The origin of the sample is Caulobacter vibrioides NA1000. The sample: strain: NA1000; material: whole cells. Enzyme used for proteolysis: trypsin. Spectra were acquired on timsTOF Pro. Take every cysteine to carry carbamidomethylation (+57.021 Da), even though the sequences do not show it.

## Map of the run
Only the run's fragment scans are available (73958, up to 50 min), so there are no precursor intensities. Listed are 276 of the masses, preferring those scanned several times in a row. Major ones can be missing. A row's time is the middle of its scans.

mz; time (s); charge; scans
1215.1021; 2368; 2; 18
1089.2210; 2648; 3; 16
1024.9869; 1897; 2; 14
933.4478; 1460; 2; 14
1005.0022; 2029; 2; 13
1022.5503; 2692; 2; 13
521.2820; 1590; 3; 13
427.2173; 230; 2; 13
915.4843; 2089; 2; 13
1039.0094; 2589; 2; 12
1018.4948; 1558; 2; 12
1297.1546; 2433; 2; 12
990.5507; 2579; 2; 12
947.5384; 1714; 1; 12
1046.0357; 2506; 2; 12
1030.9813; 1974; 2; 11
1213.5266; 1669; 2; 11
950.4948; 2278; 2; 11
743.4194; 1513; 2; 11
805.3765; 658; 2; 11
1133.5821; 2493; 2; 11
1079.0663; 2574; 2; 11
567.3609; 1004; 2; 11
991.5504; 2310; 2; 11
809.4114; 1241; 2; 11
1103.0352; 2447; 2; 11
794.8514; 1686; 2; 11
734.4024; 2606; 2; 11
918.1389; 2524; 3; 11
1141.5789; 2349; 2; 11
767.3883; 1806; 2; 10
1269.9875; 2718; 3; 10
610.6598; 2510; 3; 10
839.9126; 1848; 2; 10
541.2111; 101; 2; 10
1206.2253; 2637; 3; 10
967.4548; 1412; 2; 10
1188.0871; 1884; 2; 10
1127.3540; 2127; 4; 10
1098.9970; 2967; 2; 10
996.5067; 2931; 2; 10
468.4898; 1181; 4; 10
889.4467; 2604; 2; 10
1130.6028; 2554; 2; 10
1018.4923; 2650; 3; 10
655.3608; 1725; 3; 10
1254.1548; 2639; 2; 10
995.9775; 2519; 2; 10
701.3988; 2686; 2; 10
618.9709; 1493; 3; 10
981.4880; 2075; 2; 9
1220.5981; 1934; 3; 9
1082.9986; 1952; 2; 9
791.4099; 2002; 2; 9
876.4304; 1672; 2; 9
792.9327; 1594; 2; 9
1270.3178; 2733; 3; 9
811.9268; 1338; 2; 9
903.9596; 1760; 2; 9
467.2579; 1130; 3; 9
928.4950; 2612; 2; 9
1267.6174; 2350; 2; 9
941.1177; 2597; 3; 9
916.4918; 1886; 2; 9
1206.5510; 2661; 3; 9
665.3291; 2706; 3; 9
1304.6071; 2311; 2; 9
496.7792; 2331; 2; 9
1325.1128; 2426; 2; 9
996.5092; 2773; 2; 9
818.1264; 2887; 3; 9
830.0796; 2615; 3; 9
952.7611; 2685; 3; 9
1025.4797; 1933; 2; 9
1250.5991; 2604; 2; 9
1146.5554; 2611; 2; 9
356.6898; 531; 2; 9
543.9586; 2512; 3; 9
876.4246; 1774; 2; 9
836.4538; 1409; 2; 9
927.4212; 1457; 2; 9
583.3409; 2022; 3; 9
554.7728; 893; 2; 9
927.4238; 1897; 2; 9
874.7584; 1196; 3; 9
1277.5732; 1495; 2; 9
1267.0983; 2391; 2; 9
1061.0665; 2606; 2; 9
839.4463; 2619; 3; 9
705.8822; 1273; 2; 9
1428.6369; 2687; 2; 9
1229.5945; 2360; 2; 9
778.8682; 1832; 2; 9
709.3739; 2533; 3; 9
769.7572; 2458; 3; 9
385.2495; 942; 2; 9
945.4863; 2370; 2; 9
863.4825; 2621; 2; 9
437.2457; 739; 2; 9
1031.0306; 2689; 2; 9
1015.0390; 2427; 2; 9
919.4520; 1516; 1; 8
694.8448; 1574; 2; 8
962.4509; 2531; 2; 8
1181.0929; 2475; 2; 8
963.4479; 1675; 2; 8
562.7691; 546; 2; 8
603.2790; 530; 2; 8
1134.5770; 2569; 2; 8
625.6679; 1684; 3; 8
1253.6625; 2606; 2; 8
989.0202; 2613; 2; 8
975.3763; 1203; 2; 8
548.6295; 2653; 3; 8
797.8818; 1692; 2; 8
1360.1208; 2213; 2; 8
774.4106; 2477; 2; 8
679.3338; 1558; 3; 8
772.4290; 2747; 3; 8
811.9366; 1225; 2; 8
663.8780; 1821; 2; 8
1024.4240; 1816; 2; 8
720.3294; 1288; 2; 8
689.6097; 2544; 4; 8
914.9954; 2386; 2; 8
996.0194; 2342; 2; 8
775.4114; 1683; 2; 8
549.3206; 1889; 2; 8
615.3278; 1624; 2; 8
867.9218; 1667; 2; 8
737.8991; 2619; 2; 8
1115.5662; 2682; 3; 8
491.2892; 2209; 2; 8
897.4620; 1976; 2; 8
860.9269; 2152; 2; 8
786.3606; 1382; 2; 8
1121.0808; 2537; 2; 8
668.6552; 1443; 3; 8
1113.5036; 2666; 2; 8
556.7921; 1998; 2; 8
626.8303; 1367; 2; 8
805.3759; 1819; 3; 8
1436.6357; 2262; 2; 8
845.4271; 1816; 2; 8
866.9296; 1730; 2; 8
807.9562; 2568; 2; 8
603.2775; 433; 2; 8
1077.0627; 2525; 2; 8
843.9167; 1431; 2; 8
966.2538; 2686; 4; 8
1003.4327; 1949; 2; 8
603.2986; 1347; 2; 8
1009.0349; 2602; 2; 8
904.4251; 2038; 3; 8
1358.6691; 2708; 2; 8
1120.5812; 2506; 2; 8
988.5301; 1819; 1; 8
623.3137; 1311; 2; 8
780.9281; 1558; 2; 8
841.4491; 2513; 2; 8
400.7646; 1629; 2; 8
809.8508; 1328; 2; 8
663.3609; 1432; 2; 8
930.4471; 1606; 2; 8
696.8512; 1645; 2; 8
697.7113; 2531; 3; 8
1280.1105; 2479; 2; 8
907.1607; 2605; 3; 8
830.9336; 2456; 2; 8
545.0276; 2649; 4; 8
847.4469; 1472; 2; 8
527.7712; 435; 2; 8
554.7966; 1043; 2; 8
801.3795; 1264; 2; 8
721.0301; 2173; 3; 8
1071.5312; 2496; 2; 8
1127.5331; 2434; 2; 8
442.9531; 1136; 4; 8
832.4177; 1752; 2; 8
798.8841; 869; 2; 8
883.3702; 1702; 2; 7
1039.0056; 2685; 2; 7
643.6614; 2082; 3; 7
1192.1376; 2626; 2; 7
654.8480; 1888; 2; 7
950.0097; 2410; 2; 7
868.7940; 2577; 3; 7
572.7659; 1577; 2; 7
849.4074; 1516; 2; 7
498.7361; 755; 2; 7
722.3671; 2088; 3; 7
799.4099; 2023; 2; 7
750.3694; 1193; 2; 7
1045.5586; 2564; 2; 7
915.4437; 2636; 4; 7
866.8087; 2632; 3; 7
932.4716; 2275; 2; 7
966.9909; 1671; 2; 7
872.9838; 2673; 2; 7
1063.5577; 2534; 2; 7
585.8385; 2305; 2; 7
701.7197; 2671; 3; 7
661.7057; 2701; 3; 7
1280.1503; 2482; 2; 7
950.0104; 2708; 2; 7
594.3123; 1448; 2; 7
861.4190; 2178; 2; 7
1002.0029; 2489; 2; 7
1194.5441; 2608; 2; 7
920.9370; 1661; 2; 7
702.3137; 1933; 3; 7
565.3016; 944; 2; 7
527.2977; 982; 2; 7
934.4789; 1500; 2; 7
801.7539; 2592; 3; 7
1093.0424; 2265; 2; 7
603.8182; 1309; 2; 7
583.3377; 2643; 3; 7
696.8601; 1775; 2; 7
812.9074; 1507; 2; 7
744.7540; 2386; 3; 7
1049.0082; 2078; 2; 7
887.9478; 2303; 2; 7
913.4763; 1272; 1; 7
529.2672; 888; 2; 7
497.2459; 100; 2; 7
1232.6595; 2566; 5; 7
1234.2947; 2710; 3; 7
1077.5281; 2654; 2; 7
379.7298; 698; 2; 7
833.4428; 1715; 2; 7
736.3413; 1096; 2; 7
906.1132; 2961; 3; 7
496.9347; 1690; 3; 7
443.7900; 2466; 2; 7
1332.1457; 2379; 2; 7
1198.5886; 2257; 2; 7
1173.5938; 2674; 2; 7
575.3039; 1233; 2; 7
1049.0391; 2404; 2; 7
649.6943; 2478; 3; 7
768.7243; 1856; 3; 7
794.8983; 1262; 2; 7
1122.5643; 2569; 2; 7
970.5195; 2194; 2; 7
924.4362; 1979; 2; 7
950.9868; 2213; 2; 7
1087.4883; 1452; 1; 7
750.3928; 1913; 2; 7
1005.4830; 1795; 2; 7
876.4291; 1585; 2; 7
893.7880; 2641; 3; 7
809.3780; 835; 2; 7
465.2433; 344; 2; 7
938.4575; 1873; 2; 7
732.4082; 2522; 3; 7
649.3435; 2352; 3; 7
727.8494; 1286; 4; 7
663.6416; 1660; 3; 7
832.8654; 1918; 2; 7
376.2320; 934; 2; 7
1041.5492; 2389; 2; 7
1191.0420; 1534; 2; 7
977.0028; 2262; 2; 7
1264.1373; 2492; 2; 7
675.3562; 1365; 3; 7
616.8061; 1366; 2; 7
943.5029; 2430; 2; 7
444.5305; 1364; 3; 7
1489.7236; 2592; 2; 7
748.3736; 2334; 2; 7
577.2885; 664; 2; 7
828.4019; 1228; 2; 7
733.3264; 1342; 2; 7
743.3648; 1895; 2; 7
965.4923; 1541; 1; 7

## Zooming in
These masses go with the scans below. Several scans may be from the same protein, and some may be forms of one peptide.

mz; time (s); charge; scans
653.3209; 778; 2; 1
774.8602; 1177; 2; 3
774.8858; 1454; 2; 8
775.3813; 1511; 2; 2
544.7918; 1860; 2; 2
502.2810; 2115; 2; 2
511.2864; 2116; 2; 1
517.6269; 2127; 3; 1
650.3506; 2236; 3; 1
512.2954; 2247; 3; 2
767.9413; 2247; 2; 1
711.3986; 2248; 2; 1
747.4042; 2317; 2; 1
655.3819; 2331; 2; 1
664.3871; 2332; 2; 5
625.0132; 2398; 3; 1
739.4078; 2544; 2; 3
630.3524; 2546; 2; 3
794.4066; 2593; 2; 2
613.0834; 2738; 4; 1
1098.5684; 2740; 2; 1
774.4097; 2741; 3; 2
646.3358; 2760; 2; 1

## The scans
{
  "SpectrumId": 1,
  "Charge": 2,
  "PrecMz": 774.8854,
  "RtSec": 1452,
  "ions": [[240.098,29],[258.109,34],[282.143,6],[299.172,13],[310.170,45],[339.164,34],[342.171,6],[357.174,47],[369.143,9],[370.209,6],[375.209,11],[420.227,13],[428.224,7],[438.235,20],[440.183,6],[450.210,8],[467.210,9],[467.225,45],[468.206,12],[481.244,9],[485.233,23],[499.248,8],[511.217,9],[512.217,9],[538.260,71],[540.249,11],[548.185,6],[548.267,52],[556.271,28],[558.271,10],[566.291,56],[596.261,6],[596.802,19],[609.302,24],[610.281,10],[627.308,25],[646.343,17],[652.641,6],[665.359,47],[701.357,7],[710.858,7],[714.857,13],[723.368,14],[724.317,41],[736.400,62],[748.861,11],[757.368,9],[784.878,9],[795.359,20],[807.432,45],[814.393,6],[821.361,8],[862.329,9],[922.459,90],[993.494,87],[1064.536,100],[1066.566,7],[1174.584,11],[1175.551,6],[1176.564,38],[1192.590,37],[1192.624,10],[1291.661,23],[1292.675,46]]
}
Explained peaks: 240.098: b2-H2O | 258.109: b2 | 299.172: int(VQA) | 339.164: b3-H2O | 357.174: b3 | 370.209: int(VQAA) | 438.235: y3 | 467.225: b4-H2O | 468.206: b4-NH3 | 485.233: b4 | 538.260: b5-H2O | 556.271: b5 | 566.291: y4 | 596.802: y11++ | 609.302: b6-H2O | 610.281: b6-NH3 | 627.308: b6 | 665.359: y5 | 701.357: y13-H2O++ | 724.317: b7-H2O | 736.400: y6 | 795.359: b8-H2O | 807.432: y7 | 922.459: y8 | 993.494: y9 | 1064.536: y10 | 1174.584: y11-H2O | 1192.590: y11 | 1291.661: y12
Best hit: EQVQAADAAVQQYK
How sure: 99%
Other possibilities: none found

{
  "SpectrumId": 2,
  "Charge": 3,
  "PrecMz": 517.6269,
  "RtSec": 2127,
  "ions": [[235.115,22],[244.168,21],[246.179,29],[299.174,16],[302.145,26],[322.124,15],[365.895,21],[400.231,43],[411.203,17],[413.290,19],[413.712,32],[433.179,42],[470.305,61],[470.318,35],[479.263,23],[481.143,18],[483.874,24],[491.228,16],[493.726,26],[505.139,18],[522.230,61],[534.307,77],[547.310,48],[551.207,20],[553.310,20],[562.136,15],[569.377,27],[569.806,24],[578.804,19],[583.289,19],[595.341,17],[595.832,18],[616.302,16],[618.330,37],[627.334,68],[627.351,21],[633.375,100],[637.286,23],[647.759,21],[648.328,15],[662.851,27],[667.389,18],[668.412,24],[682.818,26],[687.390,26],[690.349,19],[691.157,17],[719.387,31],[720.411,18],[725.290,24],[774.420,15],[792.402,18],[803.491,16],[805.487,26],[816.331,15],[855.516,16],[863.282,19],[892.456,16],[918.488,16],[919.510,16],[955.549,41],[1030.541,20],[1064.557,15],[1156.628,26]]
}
Explained peaks: 470.305: y4-CH4SO | 522.230: int(PHTDA) | 534.307: y4 | 569.377: y5-CH4SO | 569.806: y10-H2O++ | 578.804: y10++ | 618.330: y11-H2O++ | 627.334: y11++ | 633.375: b6 | 662.851: y12++ | 687.390: y13-CH4SO++ | 719.387: y13++ | 803.491: y7 | 918.488: b9 | 955.549: y9-CH4SO | 1156.628: y10
Best hit: ILAPHTDAVVM[Oxidation]LVR
How sure: 99%
Other possibilities: none found

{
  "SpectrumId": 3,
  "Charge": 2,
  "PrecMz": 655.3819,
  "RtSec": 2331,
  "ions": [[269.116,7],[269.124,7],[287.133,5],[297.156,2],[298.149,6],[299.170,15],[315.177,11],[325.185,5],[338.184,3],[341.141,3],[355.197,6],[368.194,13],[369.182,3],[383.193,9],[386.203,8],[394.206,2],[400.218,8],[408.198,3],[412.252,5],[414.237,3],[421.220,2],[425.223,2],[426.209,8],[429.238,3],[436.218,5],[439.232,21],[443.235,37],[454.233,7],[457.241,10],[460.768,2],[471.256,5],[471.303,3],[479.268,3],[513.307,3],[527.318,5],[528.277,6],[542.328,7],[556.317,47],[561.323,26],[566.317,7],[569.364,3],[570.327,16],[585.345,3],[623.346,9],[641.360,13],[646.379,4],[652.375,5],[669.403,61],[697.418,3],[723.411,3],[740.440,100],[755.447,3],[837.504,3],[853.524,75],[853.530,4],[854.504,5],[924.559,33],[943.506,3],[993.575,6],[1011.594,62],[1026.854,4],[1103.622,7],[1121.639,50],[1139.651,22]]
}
Explained peaks: 269.124: int(QGT[Dehydrated]) | 287.133: int(QSA) | 298.149: y3-NH3 | 299.170: b3 | 315.177: y3 | 368.194: b4-H2O | 386.203: b4 | 400.218: int(QSAL) | 412.252: int(LLQG) | 425.223: y4-H2O | 426.209: y4-NH3 | 439.232: b5-H2O | 443.235: y4 | 457.241: b5 | 542.328: a6 | 556.317: y5 | 561.323: y11-H2O++ | 570.327: b6 | 623.346: b7-H2O | 641.360: b7 | 646.379: precursor-H2O++ | 652.375: y6-NH3 | 669.403: y6 | 723.411: y7-NH3 | 740.440: y7 | 853.524: y8 | 924.559: y9 | 993.575: y10-H2O | 1011.594: y10 | 1121.639: y11-H2O | 1139.651: y11
Best hit: AVQSALALLQGT[Dehydrated]R
How sure: 85%
Other possibilities: none found

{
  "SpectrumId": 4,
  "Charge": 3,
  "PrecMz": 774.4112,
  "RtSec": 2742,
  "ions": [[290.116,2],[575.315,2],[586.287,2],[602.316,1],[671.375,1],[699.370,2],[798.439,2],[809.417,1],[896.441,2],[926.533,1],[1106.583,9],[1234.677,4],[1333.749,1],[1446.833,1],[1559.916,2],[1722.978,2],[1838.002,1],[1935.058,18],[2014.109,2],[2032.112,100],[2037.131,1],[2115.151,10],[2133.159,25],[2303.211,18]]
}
Explained peaks: 290.116: b3 | 575.315: y5 | 586.287: int(PPDYL) | 602.316: int(PDYLL) | 699.370: int(PPDYLL) | 809.417: y7 | 896.441: y8 | 1106.583: y10 | 1234.677: y11 | 1333.749: y12 | 1446.833: y13 | 1559.916: y14 | 1722.978: y15 | 1838.002: y16 | 1935.058: y17 | 2014.109: y18-H2O | 2032.112: y18 | 2115.151: y19-H2O | 2133.159: y19
Best hit: GMTPPDYLLVKPLSSFAESLR
How sure: 99%
Other possibilities: none found

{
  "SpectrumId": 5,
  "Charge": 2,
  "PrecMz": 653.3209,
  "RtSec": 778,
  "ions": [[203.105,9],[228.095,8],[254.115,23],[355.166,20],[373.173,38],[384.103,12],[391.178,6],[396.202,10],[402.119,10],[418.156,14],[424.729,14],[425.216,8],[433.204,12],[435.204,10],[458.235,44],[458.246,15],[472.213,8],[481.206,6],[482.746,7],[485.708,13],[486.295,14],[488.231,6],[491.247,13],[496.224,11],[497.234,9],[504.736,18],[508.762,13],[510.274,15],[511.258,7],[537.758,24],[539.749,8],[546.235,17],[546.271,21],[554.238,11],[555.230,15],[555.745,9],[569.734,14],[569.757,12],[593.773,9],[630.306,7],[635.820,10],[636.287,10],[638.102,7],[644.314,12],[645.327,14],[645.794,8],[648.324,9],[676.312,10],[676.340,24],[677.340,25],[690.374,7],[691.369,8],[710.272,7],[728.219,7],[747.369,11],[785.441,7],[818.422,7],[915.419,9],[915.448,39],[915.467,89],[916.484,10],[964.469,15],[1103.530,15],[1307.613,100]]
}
Explained peaks: 203.105: b2 | 373.173: b4-H2O | 391.178: b4 | 425.216: int(PAAGQ) | 458.235: y10++ | 488.231: b5 | 508.762: y11++ | 630.306: b7 | 644.314: precursor-H2O++ | 676.340: y7 | 747.369: y8 | 818.422: y9 | 915.467: y10 | 1103.530: y12
Best hit: TTSTPAAGQGASTR
How sure: 90%
Other possibilities: none found

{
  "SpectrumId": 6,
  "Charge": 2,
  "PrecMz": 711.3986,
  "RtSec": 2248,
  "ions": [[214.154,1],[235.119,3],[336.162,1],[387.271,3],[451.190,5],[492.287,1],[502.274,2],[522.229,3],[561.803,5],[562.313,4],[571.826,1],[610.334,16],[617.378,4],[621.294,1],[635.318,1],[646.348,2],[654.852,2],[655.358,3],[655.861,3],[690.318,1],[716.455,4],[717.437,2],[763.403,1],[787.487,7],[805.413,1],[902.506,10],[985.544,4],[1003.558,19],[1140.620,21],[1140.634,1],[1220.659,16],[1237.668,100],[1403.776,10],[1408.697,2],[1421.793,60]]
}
Explained peaks: 235.119: int(PH) | 387.271: y3 | 451.190: int(PHTD) | 502.274: y9++ | 522.229: int(PHTDA) | 561.803: y10-H2O++ | 610.334: y11-H2O++ | 617.378: y5 | 621.294: int(PHTDAV) | 635.318: b6 | 646.348: y12-NH3++ | 654.852: y12++ | 655.358: y12++ M+1 | 655.861: y12++ M+2 | 716.455: y6 | 787.487: y7 | 805.413: b8 | 902.506: y8 | 985.544: y9-H2O | 1003.558: y9 | 1140.620: y10 | 1220.659: y11-NH3 | 1237.668: y11 | 1421.793: precursor
Best hit: LAPHTDAVVMLVR
How sure: 99%
Other possibilities: none found

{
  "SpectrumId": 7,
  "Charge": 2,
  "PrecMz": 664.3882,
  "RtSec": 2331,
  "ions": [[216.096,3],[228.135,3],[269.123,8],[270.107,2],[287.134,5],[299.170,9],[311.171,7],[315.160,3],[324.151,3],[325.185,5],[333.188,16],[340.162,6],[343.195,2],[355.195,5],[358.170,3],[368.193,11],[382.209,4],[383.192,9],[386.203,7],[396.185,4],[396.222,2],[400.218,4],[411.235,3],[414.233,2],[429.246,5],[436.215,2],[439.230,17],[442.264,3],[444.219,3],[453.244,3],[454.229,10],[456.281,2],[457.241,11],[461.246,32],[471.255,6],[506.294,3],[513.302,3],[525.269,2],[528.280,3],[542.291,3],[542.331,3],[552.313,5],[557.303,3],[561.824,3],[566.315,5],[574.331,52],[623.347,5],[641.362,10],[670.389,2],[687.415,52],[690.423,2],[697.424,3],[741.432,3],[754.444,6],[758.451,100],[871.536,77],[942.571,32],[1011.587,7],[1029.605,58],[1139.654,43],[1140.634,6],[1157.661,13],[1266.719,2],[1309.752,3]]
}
Compared with scan 3, this peptide measures about 18.01 Da heavier. Shared peaks include scan 3's b3, b4, b5 and b7. Shifted by that mass: that scan's y3 to 333.188, y4 to 461.246, y5 to 574.331, y6 to 687.415, y7 to 758.451.
Explained peaks: 216.096: int(QS) | 228.135: int(VQ) | 269.123: int(QSA-H2O) | 287.134: int(QSA) | 299.170: b3 | 333.188: y3 | 343.195: int(SALA) | 368.193: b4-H2O | 386.203: b4 | 400.218: int(QSAL) | 429.246: a5 | 439.230: b5-H2O | 444.219: y4-NH3 | 457.241: b5 | 461.246: y4 | 552.313: b6-H2O | 557.303: y5-NH3 | 574.331: y5 | 623.347: b7-H2O | 641.362: b7 | 670.389: y6-NH3 | 687.415: y6 | 754.444: b8 | 758.451: y7 | 871.536: y8 | 942.571: y9 | 1011.587: y10-H2O | 1029.605: y10 | 1139.654: y11-H2O | 1140.634: y11-NH3 | 1157.661: y11
Best hit: AVQSALALLQGTR
How sure: 99%
Other possibilities: none found

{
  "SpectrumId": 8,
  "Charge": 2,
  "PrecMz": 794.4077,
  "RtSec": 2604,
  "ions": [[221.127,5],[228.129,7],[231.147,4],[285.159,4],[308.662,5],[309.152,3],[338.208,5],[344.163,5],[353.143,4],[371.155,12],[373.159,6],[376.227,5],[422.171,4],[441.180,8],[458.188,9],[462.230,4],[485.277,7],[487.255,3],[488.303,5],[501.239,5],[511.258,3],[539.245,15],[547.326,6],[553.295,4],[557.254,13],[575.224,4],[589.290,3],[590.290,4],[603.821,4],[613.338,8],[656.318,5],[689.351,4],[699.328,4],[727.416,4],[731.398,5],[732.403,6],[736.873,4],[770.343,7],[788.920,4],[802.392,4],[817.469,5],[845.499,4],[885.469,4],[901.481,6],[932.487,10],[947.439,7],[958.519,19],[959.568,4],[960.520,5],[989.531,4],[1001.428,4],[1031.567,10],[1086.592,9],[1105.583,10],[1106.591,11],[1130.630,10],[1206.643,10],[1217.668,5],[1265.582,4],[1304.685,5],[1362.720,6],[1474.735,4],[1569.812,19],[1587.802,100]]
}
Explained peaks: 353.143: b4-H2O | 371.155: b4 | 458.188: b5 | 488.303: y4 | 539.245: b6-H2O | 557.254: b6 | 656.318: b7 | 736.873: y14-H2O++ | 817.469: y7 | 932.487: y8 | 1001.428: b10 | 1031.567: y9 | 1130.630: y10 | 1217.668: y11 | 1304.685: y12 | 1587.802: precursor
Best hit: PADSSVVDTEVEVLK
How sure: 99%
Other possibilities: none found

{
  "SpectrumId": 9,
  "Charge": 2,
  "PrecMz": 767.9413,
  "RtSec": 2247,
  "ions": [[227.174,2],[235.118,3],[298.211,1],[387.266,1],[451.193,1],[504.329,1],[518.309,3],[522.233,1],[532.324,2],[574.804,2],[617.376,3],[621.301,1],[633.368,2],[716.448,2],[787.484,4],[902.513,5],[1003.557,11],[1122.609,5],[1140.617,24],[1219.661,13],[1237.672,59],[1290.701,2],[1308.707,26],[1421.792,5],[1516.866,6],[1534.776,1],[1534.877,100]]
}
Compared with scan 2, the neutral mass is about 15.99 Da lighter. Shared peaks include scan 2's b6. Moved by the same mass: that scan's y4 to 518.309, y7 to 787.484, y10 to 1140.617.
Explained peaks: 227.174: b2 | 235.118: int(PH) | 298.211: b3 | 387.266: y3 | 451.193: int(PHTD) | 504.329: a5 | 518.309: y4 | 522.233: int(PHTDA) | 532.324: b5 | 574.804: b11++ | 617.376: y5 | 621.301: int(PHTDAV) | 633.368: b6 | 716.448: y6 | 787.484: y7 | 902.513: y8 | 1003.557: y9 | 1122.609: y10-H2O | 1140.617: y10 | 1219.661: y11-H2O | 1237.672: y11 | 1290.701: y12-H2O | 1308.707: y12 | 1421.792: y13 | 1534.877: precursor
Best hit: ILAPHTDAVVMLVR
How sure: 99%
Other possibilities: none found

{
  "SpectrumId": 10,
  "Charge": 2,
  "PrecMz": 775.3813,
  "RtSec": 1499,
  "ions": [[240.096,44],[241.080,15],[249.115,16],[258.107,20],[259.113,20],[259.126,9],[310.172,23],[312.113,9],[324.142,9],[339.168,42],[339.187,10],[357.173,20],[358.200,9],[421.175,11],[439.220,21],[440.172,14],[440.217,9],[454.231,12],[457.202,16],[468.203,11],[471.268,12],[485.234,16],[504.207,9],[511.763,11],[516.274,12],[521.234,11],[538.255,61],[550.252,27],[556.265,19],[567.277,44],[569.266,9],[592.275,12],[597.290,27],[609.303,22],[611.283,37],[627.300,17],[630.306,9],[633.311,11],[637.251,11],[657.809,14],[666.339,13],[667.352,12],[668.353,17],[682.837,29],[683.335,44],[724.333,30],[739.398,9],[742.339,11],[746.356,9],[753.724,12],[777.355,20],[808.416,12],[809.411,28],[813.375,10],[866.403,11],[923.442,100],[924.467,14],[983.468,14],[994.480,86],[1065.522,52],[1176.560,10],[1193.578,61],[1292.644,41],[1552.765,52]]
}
Against scan 1, this peptide measures about 0.99 Da heavier. Shared peaks include that scan's b2, b3, b4, b5 and b6. Moved by the same mass: scan 1's y3 to 439.220, y4 to 567.277, y5 to 666.339, y7 to 808.416, y8 to 923.442.
Explained peaks: 240.096: b2-H2O | 241.080: b2-NH3 | 258.107: b2 | 310.172: y2 | 339.168: b3-H2O | 357.173: b3 | 439.220: y3 | 468.203: b4-NH3 | 485.234: b4 | 538.255: b5-H2O | 550.252: y4-NH3 | 556.265: b5 | 567.277: y4 | 597.290: y11++ | 609.303: b6-H2O | 627.300: b6 | 666.339: y5 | 724.333: b7-H2O | 742.339: b7 | 808.416: y7 | 813.375: b8 | 866.403: b9-H2O | 923.442: y8 | 983.468: b10 | 994.480: y9 | 1065.522: y10 | 1176.560: y11-NH3 | 1193.578: y11 | 1292.644: y12
Best hit: EQVQAADAAVQQ[Deamidated]YK
How sure: 98%
Other possibilities: none found

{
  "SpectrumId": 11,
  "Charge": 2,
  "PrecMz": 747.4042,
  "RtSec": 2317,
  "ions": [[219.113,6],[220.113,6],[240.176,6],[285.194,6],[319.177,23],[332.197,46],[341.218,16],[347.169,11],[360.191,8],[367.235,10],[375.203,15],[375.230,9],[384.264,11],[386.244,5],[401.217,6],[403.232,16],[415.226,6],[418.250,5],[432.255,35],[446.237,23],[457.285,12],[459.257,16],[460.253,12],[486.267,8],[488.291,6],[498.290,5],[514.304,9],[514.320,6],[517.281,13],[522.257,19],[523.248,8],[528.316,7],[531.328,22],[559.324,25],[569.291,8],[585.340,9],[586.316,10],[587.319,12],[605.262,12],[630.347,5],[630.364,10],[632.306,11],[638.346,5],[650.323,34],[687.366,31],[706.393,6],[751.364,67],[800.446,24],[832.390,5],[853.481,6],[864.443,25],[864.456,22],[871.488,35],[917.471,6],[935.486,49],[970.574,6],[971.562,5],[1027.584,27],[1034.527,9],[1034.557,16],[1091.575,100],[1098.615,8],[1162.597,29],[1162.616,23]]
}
Explained peaks: 219.113: b2 | 332.197: b3 | 341.218: int(IAGV) | 375.230: y3 | 403.232: b4 | 460.253: b5 | 522.257: y4 | 531.328: a6 | 559.324: b6 | 586.316: y5-CH4SO | 630.364: b7 | 632.306: y5-H2O | 638.346: y12++ | 650.323: y5 | 687.366: y6-CH4SO | 751.364: y6 | 800.446: y7-CH4SO | 864.443: y7 | 871.488: y8-CH4SO | 917.471: y8-H2O | 935.486: y8 | 1027.584: y10-CH4SO | 1034.557: y9 | 1091.575: y10 | 1098.615: y11-CH4SO | 1162.616: y11
Best hit: AFIAGVALTQM[Oxidation]DLK
How sure: 99%
Other possibilities: none found

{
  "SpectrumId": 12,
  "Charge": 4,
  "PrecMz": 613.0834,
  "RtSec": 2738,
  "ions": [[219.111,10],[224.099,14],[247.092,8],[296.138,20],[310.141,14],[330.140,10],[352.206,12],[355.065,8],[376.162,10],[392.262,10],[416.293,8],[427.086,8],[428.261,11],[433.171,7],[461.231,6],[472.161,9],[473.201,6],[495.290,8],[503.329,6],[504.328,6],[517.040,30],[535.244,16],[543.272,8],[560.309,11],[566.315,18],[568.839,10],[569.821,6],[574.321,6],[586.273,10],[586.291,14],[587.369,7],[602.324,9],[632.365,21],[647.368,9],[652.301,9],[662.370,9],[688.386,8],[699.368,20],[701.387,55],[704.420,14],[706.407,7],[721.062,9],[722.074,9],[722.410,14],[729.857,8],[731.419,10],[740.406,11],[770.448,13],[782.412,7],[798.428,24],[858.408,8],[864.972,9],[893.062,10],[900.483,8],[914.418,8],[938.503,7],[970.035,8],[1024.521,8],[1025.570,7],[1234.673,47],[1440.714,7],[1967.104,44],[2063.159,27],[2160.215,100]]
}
Relative to scan 4, the neutral mass is about 128.09 Da heavier. Moved by the same mass: that scan's y8 to 1024.521 (y9 here), y10 to 1234.673 (y11 here), y17 to 2063.159 (y18 here), y18 to 2160.215 (y19 here).
Explained peaks: 352.206: y6++ | 416.293: y3 | 473.201: int(PPDY) | 503.329: y4 | 560.309: y10-H2O++ | 632.365: y5 | 688.386: y18+++ | 699.368: int(PPDYLL) | 701.387: int(PDYLLV) | 722.410: y13-H2O++ | 731.419: y13++ | 864.972: b16-H2O++ | 900.483: b17-H2O++ | 1024.521: y9 | 1234.673: y11 | 2063.159: y18 | 2160.215: y19
Best hit: GMTPPDYLLVKPLSSFAESLRK
How sure: 90%
Other possibilities: none found

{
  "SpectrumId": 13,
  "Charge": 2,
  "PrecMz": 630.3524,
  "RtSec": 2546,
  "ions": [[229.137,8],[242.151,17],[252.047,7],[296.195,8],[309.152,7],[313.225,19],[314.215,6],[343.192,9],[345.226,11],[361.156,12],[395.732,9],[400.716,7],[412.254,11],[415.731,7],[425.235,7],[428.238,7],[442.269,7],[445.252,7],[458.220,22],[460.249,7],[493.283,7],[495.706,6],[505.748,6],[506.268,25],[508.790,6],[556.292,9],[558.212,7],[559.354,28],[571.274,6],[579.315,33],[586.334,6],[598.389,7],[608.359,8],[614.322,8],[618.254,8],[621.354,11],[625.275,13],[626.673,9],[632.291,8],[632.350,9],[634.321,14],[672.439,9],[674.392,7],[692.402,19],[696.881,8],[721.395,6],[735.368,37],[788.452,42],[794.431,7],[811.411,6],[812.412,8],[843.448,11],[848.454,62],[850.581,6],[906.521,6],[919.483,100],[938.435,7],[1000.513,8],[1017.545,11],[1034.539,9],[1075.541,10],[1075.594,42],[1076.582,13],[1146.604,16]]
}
Explained peaks: 242.151: b3 | 361.156: int(TQM) | 412.254: b5 | 415.731: y7-H2O++ | 460.249: y8++ | 506.268: y4 | 621.354: precursor-H2O++ | 634.321: y5 | 735.368: y6 | 848.454: y7 | 919.483: y8 | 1000.513: b10 | 1075.594: y10 | 1146.604: y11
Best hit: IAGVALTQMDLK
How sure: 99%
Other possibilities: none found

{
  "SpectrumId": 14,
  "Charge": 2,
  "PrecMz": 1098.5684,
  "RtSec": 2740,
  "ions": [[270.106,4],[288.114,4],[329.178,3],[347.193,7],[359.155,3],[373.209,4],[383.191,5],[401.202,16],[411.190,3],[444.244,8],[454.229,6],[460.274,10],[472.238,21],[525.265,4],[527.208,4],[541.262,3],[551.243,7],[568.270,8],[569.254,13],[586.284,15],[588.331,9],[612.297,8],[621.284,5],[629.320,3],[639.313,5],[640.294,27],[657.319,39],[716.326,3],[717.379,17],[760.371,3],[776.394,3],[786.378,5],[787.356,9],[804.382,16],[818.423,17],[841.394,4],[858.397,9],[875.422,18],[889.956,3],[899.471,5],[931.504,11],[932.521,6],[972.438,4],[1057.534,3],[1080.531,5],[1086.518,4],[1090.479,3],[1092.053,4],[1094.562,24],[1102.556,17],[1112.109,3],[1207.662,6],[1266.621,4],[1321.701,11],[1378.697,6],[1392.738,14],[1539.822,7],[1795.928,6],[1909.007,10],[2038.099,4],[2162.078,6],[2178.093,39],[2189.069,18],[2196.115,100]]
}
Explained peaks: 270.106: b3-H2O | 288.114: b3 | 329.178: y3-H2O | 347.193: y3 | 359.155: int(TEQ) | 373.209: a4 | 383.191: b4-H2O | 401.202: b4 | 444.244: a5 | 454.229: b5-H2O | 460.274: y4 | 472.238: b5 | 568.270: b6-H2O | 569.254: b6-NH3 | 586.284: b6 | 588.331: y5 | 629.320: a7 | 639.313: b7-H2O | 640.294: b7-NH3 | 657.319: b7 | 717.379: y6 | 776.394: a8 | 786.378: b8-H2O | 787.356: b8-NH3 | 804.382: b8 | 818.423: y7 | 858.397: b9-NH3 | 875.422: b9 | 889.956: y16-NH3++ | 931.504: y8 | 972.438: b10-NH3 | 1094.562: y9 | 1102.556: b11 | 1207.662: y10 | 1321.701: y11 | 1378.697: b13 | 1392.738: y12 | 1539.822: y13 | 1795.928: y16 | 1909.007: y17 | 2196.115: precursor
Best hit: ASELANAFANLYLTEQLEAK
How sure: 99%
Other possibilities: none found

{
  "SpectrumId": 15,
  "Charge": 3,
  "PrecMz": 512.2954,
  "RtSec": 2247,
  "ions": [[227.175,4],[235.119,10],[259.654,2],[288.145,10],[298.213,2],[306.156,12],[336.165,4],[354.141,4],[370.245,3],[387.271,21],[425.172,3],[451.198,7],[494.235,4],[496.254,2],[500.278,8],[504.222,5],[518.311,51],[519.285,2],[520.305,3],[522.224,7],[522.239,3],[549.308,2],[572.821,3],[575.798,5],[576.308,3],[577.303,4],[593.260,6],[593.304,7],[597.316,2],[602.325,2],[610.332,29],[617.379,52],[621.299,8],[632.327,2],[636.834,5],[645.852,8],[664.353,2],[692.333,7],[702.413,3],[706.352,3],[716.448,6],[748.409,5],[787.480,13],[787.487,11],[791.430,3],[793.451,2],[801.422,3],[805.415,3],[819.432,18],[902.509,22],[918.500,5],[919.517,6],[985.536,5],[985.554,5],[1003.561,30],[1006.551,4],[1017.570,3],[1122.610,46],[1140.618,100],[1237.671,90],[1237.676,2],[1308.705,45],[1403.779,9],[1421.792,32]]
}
The same neutral mass as scan 9, in a different charge state and at about the same time. The peaks in common include that scan's y6, y7, y8, y9, y10, y11, y12 and y13.
Explained peaks: 227.175: b2 | 235.119: int(PH) | 298.213: b3 | 306.156: int(APH) | 336.165: int(PHT) | 354.141: int(HTD) | 370.245: y3-NH3 | 387.271: y3 | 500.278: b10-H2O++ | 518.311: y4 | 610.332: y11-H2O++ | 617.379: y5 | 621.299: int(PHTDAV) | 645.852: y12-H2O++ | 716.448: y6 | 787.487: y7 | 801.422: b8-H2O | 819.432: b8 | 902.509: y8 | 918.500: b9 | 985.554: y9-H2O | 1003.561: y9 | 1017.570: b10 | 1122.610: y10-H2O | 1140.618: y10 | 1237.671: y11 | 1308.705: y12 | 1403.779: y13-H2O | 1421.792: y13
Best hit: ILAPHTDAVVMLVR
How sure: 99%
Other possibilities: none found

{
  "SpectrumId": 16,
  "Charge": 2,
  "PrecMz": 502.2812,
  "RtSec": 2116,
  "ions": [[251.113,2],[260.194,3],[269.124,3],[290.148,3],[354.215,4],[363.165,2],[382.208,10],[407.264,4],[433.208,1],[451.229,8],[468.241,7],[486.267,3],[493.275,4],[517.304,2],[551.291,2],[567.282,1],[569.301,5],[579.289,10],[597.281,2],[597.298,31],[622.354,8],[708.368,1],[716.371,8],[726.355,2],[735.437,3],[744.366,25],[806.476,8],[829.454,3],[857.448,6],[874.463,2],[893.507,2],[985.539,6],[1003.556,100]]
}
Explained peaks: 251.113: b3-H2O | 260.194: y2 | 269.124: b3 | 354.215: a4 | 363.165: int(SQF) | 382.208: b4 | 407.264: y3 | 451.229: b5-H2O | 493.275: precursor-H2O++ | 569.301: a6 | 579.289: b6-H2O | 597.298: b6 | 622.354: y5 | 716.371: a7 | 726.355: b7-H2O | 735.437: y6 | 744.366: b7 | 806.476: y7 | 829.454: a8 | 857.448: b8 | 1003.556: precursor
Best hit: QS[Dehydrated]AISQFLK
How sure: 70%
Other possibilities: none found

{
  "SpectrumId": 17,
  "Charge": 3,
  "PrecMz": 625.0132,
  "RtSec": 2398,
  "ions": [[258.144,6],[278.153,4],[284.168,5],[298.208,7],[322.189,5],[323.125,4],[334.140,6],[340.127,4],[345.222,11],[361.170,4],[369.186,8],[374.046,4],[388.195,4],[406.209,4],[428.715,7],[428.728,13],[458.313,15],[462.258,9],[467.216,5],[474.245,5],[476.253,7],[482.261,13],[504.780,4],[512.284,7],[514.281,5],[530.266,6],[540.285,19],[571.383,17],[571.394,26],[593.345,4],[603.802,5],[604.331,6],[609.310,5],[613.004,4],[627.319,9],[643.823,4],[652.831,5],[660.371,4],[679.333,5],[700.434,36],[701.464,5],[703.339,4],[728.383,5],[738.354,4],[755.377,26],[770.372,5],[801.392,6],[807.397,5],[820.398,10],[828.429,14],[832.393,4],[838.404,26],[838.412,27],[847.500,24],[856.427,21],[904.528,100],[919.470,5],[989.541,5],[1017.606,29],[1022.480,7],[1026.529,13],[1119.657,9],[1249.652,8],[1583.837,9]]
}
Explained peaks: 334.140: int(GFE) | 345.222: y3 | 369.186: b7-H2O++ | 428.715: b8++ | 458.313: y4 | 476.253: b9-H2O++ | 540.285: b5 | 571.394: y5 | 609.310: b6-H2O | 627.319: b6 | 700.434: y6 | 738.354: b7-NH3 | 755.377: b7 | 828.429: a8 | 838.412: b8-H2O | 847.500: y7 | 856.427: b8 | 904.528: y8 | 1017.606: y9 | 1026.529: b10
Best hit: RQPTGSQTLGFELLAVR
How sure: 99%
Other possibilities: none found

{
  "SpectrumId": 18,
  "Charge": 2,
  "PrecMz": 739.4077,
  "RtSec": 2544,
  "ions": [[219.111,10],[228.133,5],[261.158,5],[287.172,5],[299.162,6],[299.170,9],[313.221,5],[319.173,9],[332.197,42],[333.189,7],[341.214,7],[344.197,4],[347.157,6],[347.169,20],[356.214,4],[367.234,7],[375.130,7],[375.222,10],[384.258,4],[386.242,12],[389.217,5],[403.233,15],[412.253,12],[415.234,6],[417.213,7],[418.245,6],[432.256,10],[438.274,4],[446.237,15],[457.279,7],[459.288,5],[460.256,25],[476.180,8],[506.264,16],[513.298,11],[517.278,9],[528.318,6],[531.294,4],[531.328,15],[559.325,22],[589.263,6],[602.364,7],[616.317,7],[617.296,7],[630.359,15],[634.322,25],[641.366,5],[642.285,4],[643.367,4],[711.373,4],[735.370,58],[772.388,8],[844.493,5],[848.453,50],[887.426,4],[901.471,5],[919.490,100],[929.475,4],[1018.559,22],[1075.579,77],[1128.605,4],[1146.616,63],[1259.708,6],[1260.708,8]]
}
Against scan 11, the neutral mass is about 15.99 Da lighter. The peaks in common include that scan's b2, b3, b4, b5, b6, b7 and y3. Moved by the same mass: that scan's y4 to 506.264, y5 to 634.322, y6 to 735.370, y7 to 848.453, y8 to 919.490.
Explained peaks: 219.111: b2 | 228.133: int(AGV) | 261.158: int(FI) | 299.170: int(AGVA) | 332.197: b3 | 375.130: int(QMD) | 375.222: y3 | 389.217: int(FIAG) | 403.233: b4 | 460.256: b5 | 476.180: int(TQMD) | 506.264: y4 | 531.328: a6 | 559.325: b6 | 602.364: a7 | 616.317: y5-H2O | 617.296: y5-NH3 | 630.359: b7 | 634.322: y5 | 735.370: y6 | 844.493: b9 | 848.453: y7 | 919.490: y8 | 1018.559: y9 | 1075.579: y10 | 1128.605: y11-H2O | 1146.616: y11 | 1259.708: y12 | 1260.708: y12 M+1
Best hit: AFIAGVALTQMDLK
How sure: 99%
Other possibilities: none found

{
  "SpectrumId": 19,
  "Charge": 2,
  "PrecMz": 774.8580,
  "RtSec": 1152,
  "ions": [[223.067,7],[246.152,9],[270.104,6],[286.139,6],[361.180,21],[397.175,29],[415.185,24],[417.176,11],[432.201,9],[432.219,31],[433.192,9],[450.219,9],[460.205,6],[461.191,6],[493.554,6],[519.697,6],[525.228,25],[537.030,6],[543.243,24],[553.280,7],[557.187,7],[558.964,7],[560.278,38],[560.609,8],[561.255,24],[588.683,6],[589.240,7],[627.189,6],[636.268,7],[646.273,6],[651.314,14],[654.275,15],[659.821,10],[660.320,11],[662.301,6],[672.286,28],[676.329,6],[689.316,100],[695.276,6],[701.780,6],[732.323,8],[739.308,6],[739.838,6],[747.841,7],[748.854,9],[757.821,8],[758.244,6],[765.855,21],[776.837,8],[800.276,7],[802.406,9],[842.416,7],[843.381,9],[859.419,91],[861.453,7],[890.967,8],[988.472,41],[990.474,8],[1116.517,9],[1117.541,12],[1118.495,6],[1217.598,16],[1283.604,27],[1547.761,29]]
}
Explained peaks: 246.152: y2 | 361.180: y3 | 415.185: b4-H2O | 432.219: y4 | 433.192: b4 | 460.205: int(TTQE) | 543.243: b5-H2O | 560.278: y5 | 561.255: b5 | 651.314: y12-NH3++ | 659.821: y12++ | 660.320: y12++ M+1 | 672.286: b6-H2O | 689.316: y6 | 765.855: precursor-H2O++ | 802.406: y7 | 842.416: y8-NH3 | 843.381: b8-NH3 | 859.419: y8 | 988.472: y9 | 1116.517: y10 | 1217.598: y11
Best hit: Q[Deamidated]TTTQEGIEQADAR
How sure: 99%
Other possibilities: none found

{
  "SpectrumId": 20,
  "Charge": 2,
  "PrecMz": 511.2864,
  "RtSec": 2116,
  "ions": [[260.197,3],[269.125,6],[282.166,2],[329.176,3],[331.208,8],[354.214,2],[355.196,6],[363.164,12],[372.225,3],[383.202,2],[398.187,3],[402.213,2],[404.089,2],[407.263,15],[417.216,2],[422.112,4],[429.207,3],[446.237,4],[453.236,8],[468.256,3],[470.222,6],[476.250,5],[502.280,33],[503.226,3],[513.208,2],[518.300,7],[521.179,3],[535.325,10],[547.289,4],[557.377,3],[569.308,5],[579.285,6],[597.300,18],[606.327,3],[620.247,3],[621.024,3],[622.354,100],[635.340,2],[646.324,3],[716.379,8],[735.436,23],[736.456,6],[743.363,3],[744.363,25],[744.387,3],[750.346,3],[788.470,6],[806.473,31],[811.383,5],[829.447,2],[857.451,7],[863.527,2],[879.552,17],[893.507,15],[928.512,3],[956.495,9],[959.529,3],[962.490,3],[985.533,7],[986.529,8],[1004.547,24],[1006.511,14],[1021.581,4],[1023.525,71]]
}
Explained peaks: 260.197: y2 | 269.125: b3-H2O | 363.164: int(SQF) | 407.263: y3 | 470.222: b5-NH3 | 476.250: int(ISQF) | 502.280: precursor-H2O++ | 518.300: y4-NH3 | 535.325: y4 | 597.300: b6-H2O | 622.354: y5 | 735.436: y6 | 744.363: b7-H2O | 788.470: y7-H2O | 806.473: y7 | 857.451: b8-H2O | 893.507: y8
Best hit: QSAISQFLK
How sure: 99%
Other possibilities: none found

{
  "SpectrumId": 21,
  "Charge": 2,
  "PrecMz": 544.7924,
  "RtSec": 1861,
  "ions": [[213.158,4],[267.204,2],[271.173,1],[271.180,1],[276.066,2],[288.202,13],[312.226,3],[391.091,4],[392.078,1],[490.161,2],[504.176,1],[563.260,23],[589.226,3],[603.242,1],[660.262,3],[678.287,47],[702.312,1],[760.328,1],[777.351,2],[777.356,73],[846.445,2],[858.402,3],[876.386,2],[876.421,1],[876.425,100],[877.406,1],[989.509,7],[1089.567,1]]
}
Explained peaks: 213.158: b2 | 271.173: y2-NH3 | 276.066: int(DC) | 288.202: y2 | 312.226: b3 | 391.091: int(DCD) | 490.161: int(VDCD) | 504.176: int(DCDL) | 563.260: y4 | 678.287: y5 | 760.328: y6-NH3 | 777.356: y6 | 876.425: y7 | 989.509: y8
Best hit: VIVVDCDLR
How sure: 99%
Other possibilities: none found

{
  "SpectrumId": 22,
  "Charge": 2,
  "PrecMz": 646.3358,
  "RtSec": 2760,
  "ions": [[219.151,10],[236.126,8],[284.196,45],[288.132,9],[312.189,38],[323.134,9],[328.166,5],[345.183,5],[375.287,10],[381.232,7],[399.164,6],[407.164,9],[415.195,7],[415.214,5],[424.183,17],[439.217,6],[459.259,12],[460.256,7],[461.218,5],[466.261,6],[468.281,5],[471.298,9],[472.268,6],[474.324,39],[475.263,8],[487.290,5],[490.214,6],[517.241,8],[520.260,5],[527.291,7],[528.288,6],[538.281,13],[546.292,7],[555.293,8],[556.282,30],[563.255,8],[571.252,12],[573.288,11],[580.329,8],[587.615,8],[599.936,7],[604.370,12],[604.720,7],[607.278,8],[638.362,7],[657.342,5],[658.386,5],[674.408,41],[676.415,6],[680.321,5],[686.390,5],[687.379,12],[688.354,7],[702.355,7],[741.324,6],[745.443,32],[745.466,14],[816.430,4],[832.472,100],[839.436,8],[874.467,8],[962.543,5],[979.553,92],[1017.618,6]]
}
Explained peaks: no ion series assigned
Best hit: unknown

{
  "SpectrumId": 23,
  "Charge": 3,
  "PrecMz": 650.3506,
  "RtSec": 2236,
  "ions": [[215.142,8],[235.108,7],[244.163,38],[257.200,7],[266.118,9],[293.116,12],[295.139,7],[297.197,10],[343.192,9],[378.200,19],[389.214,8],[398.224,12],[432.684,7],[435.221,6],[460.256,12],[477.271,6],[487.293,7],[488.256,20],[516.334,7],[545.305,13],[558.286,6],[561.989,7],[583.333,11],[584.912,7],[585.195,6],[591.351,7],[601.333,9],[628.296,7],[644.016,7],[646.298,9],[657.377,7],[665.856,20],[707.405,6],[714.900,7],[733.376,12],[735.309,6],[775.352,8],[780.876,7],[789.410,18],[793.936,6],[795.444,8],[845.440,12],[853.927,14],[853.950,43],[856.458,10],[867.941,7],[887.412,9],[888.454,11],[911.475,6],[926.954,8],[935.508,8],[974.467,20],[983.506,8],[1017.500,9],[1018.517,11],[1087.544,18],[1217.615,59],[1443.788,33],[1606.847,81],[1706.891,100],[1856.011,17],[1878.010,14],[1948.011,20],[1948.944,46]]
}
Explained peaks: 244.163: y2 | 343.192: b4 | 378.200: int(LTY) | 435.221: int(GLTY) | 477.271: int(YLIS) | 487.293: y4 | 488.256: b5-H2O | 601.333: b6-H2O | 665.856: y11++ | 845.440: y14-H2O++ | 888.454: y7 | 1017.500: y8 | 1217.615: y10 | 1443.788: y12 | 1606.847: y13 | 1878.010: y16
Best hit: AGLTYLISIEYTHKDPK
How sure: 99%
Other possibilities: none found

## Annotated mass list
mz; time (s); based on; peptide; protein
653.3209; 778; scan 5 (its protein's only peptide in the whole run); TTSTPAAGQGASTR; Uncharacterized protein (A0A0H3CCJ5) (rests on one peptide)
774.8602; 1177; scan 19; Q[Deamidated]TTTQEGIEQADAR; non-specific protein-tyrosine kinase (A0A0H3C4L4)
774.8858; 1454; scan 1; EQVQAADAAVQQYK; non-specific protein-tyrosine kinase (A0A0H3C4L4)
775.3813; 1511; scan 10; EQVQAADAAVQQ[Deamidated]YK; non-specific protein-tyrosine kinase (A0A0H3C4L4)
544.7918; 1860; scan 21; VIVVDCDLR; non-specific protein-tyrosine kinase (A0A0H3C4L4)
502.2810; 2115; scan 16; QS[Dehydrated]AISQFLK (uncertain); non-specific protein-tyrosine kinase (A0A0H3C4L4), if the peptide is right
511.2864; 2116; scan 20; QSAISQFLK; non-specific protein-tyrosine kinase (A0A0H3C4L4)
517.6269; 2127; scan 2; ILAPHTDAVVM[Oxidation]LVR; non-specific protein-tyrosine kinase (A0A0H3C4L4)
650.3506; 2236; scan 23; AGLTYLISIEYTHKDPK; non-specific protein-tyrosine kinase (A0A0H3C4L4)
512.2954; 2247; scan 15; ILAPHTDAVVMLVR; non-specific protein-tyrosine kinase (A0A0H3C4L4)
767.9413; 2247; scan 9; ILAPHTDAVVMLVR; non-specific protein-tyrosine kinase (A0A0H3C4L4)
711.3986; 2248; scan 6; LAPHTDAVVMLVR; non-specific protein-tyrosine kinase (A0A0H3C4L4)
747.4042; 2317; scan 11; AFIAGVALTQM[Oxidation]DLK; non-specific protein-tyrosine kinase (A0A0H3C4L4)
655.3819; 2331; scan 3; AVQSALALLQGT[Dehydrated]R; non-specific protein-tyrosine kinase (A0A0H3C4L4)
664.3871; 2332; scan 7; AVQSALALLQGTR; non-specific protein-tyrosine kinase (A0A0H3C4L4)
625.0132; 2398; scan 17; RQPTGSQTLGFELLAVR; PaaI-family thioesterase (A0A0H3C978)
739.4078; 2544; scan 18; AFIAGVALTQMDLK; non-specific protein-tyrosine kinase (A0A0H3C4L4)
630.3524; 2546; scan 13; IAGVALTQMDLK; non-specific protein-tyrosine kinase (A0A0H3C4L4)
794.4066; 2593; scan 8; PADSSVVDTEVEVLK; non-specific protein-tyrosine kinase (A0A0H3C4L4)
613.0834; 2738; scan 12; GMTPPDYLLVKPLSSFAESLRK; non-specific protein-tyrosine kinase (A0A0H3C4L4)
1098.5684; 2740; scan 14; ASELANAFANLYLTEQLEAK; non-specific protein-tyrosine kinase (A0A0H3C4L4)
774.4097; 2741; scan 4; GMTPPDYLLVKPLSSFAESLR; non-specific protein-tyrosine kinase (A0A0H3C4L4)
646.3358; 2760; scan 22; not assigned; -

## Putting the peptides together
- Scans 1, 2, 3, 4, 6, 7, 8, 9, 10, 11, 12, 13, 14, 15, 18, 19, 20, 21 and 23: 14 peptides of non-specific protein-tyrosine kinase (CCNA_00163, A0A0H3C4L4). These scans cover residues 85-99, 171-187, 189-208, 228-241, 416-429, 507-528, 574-591, 669-682 and 690-716 of its 739 residues. Scan 16 may belong here too.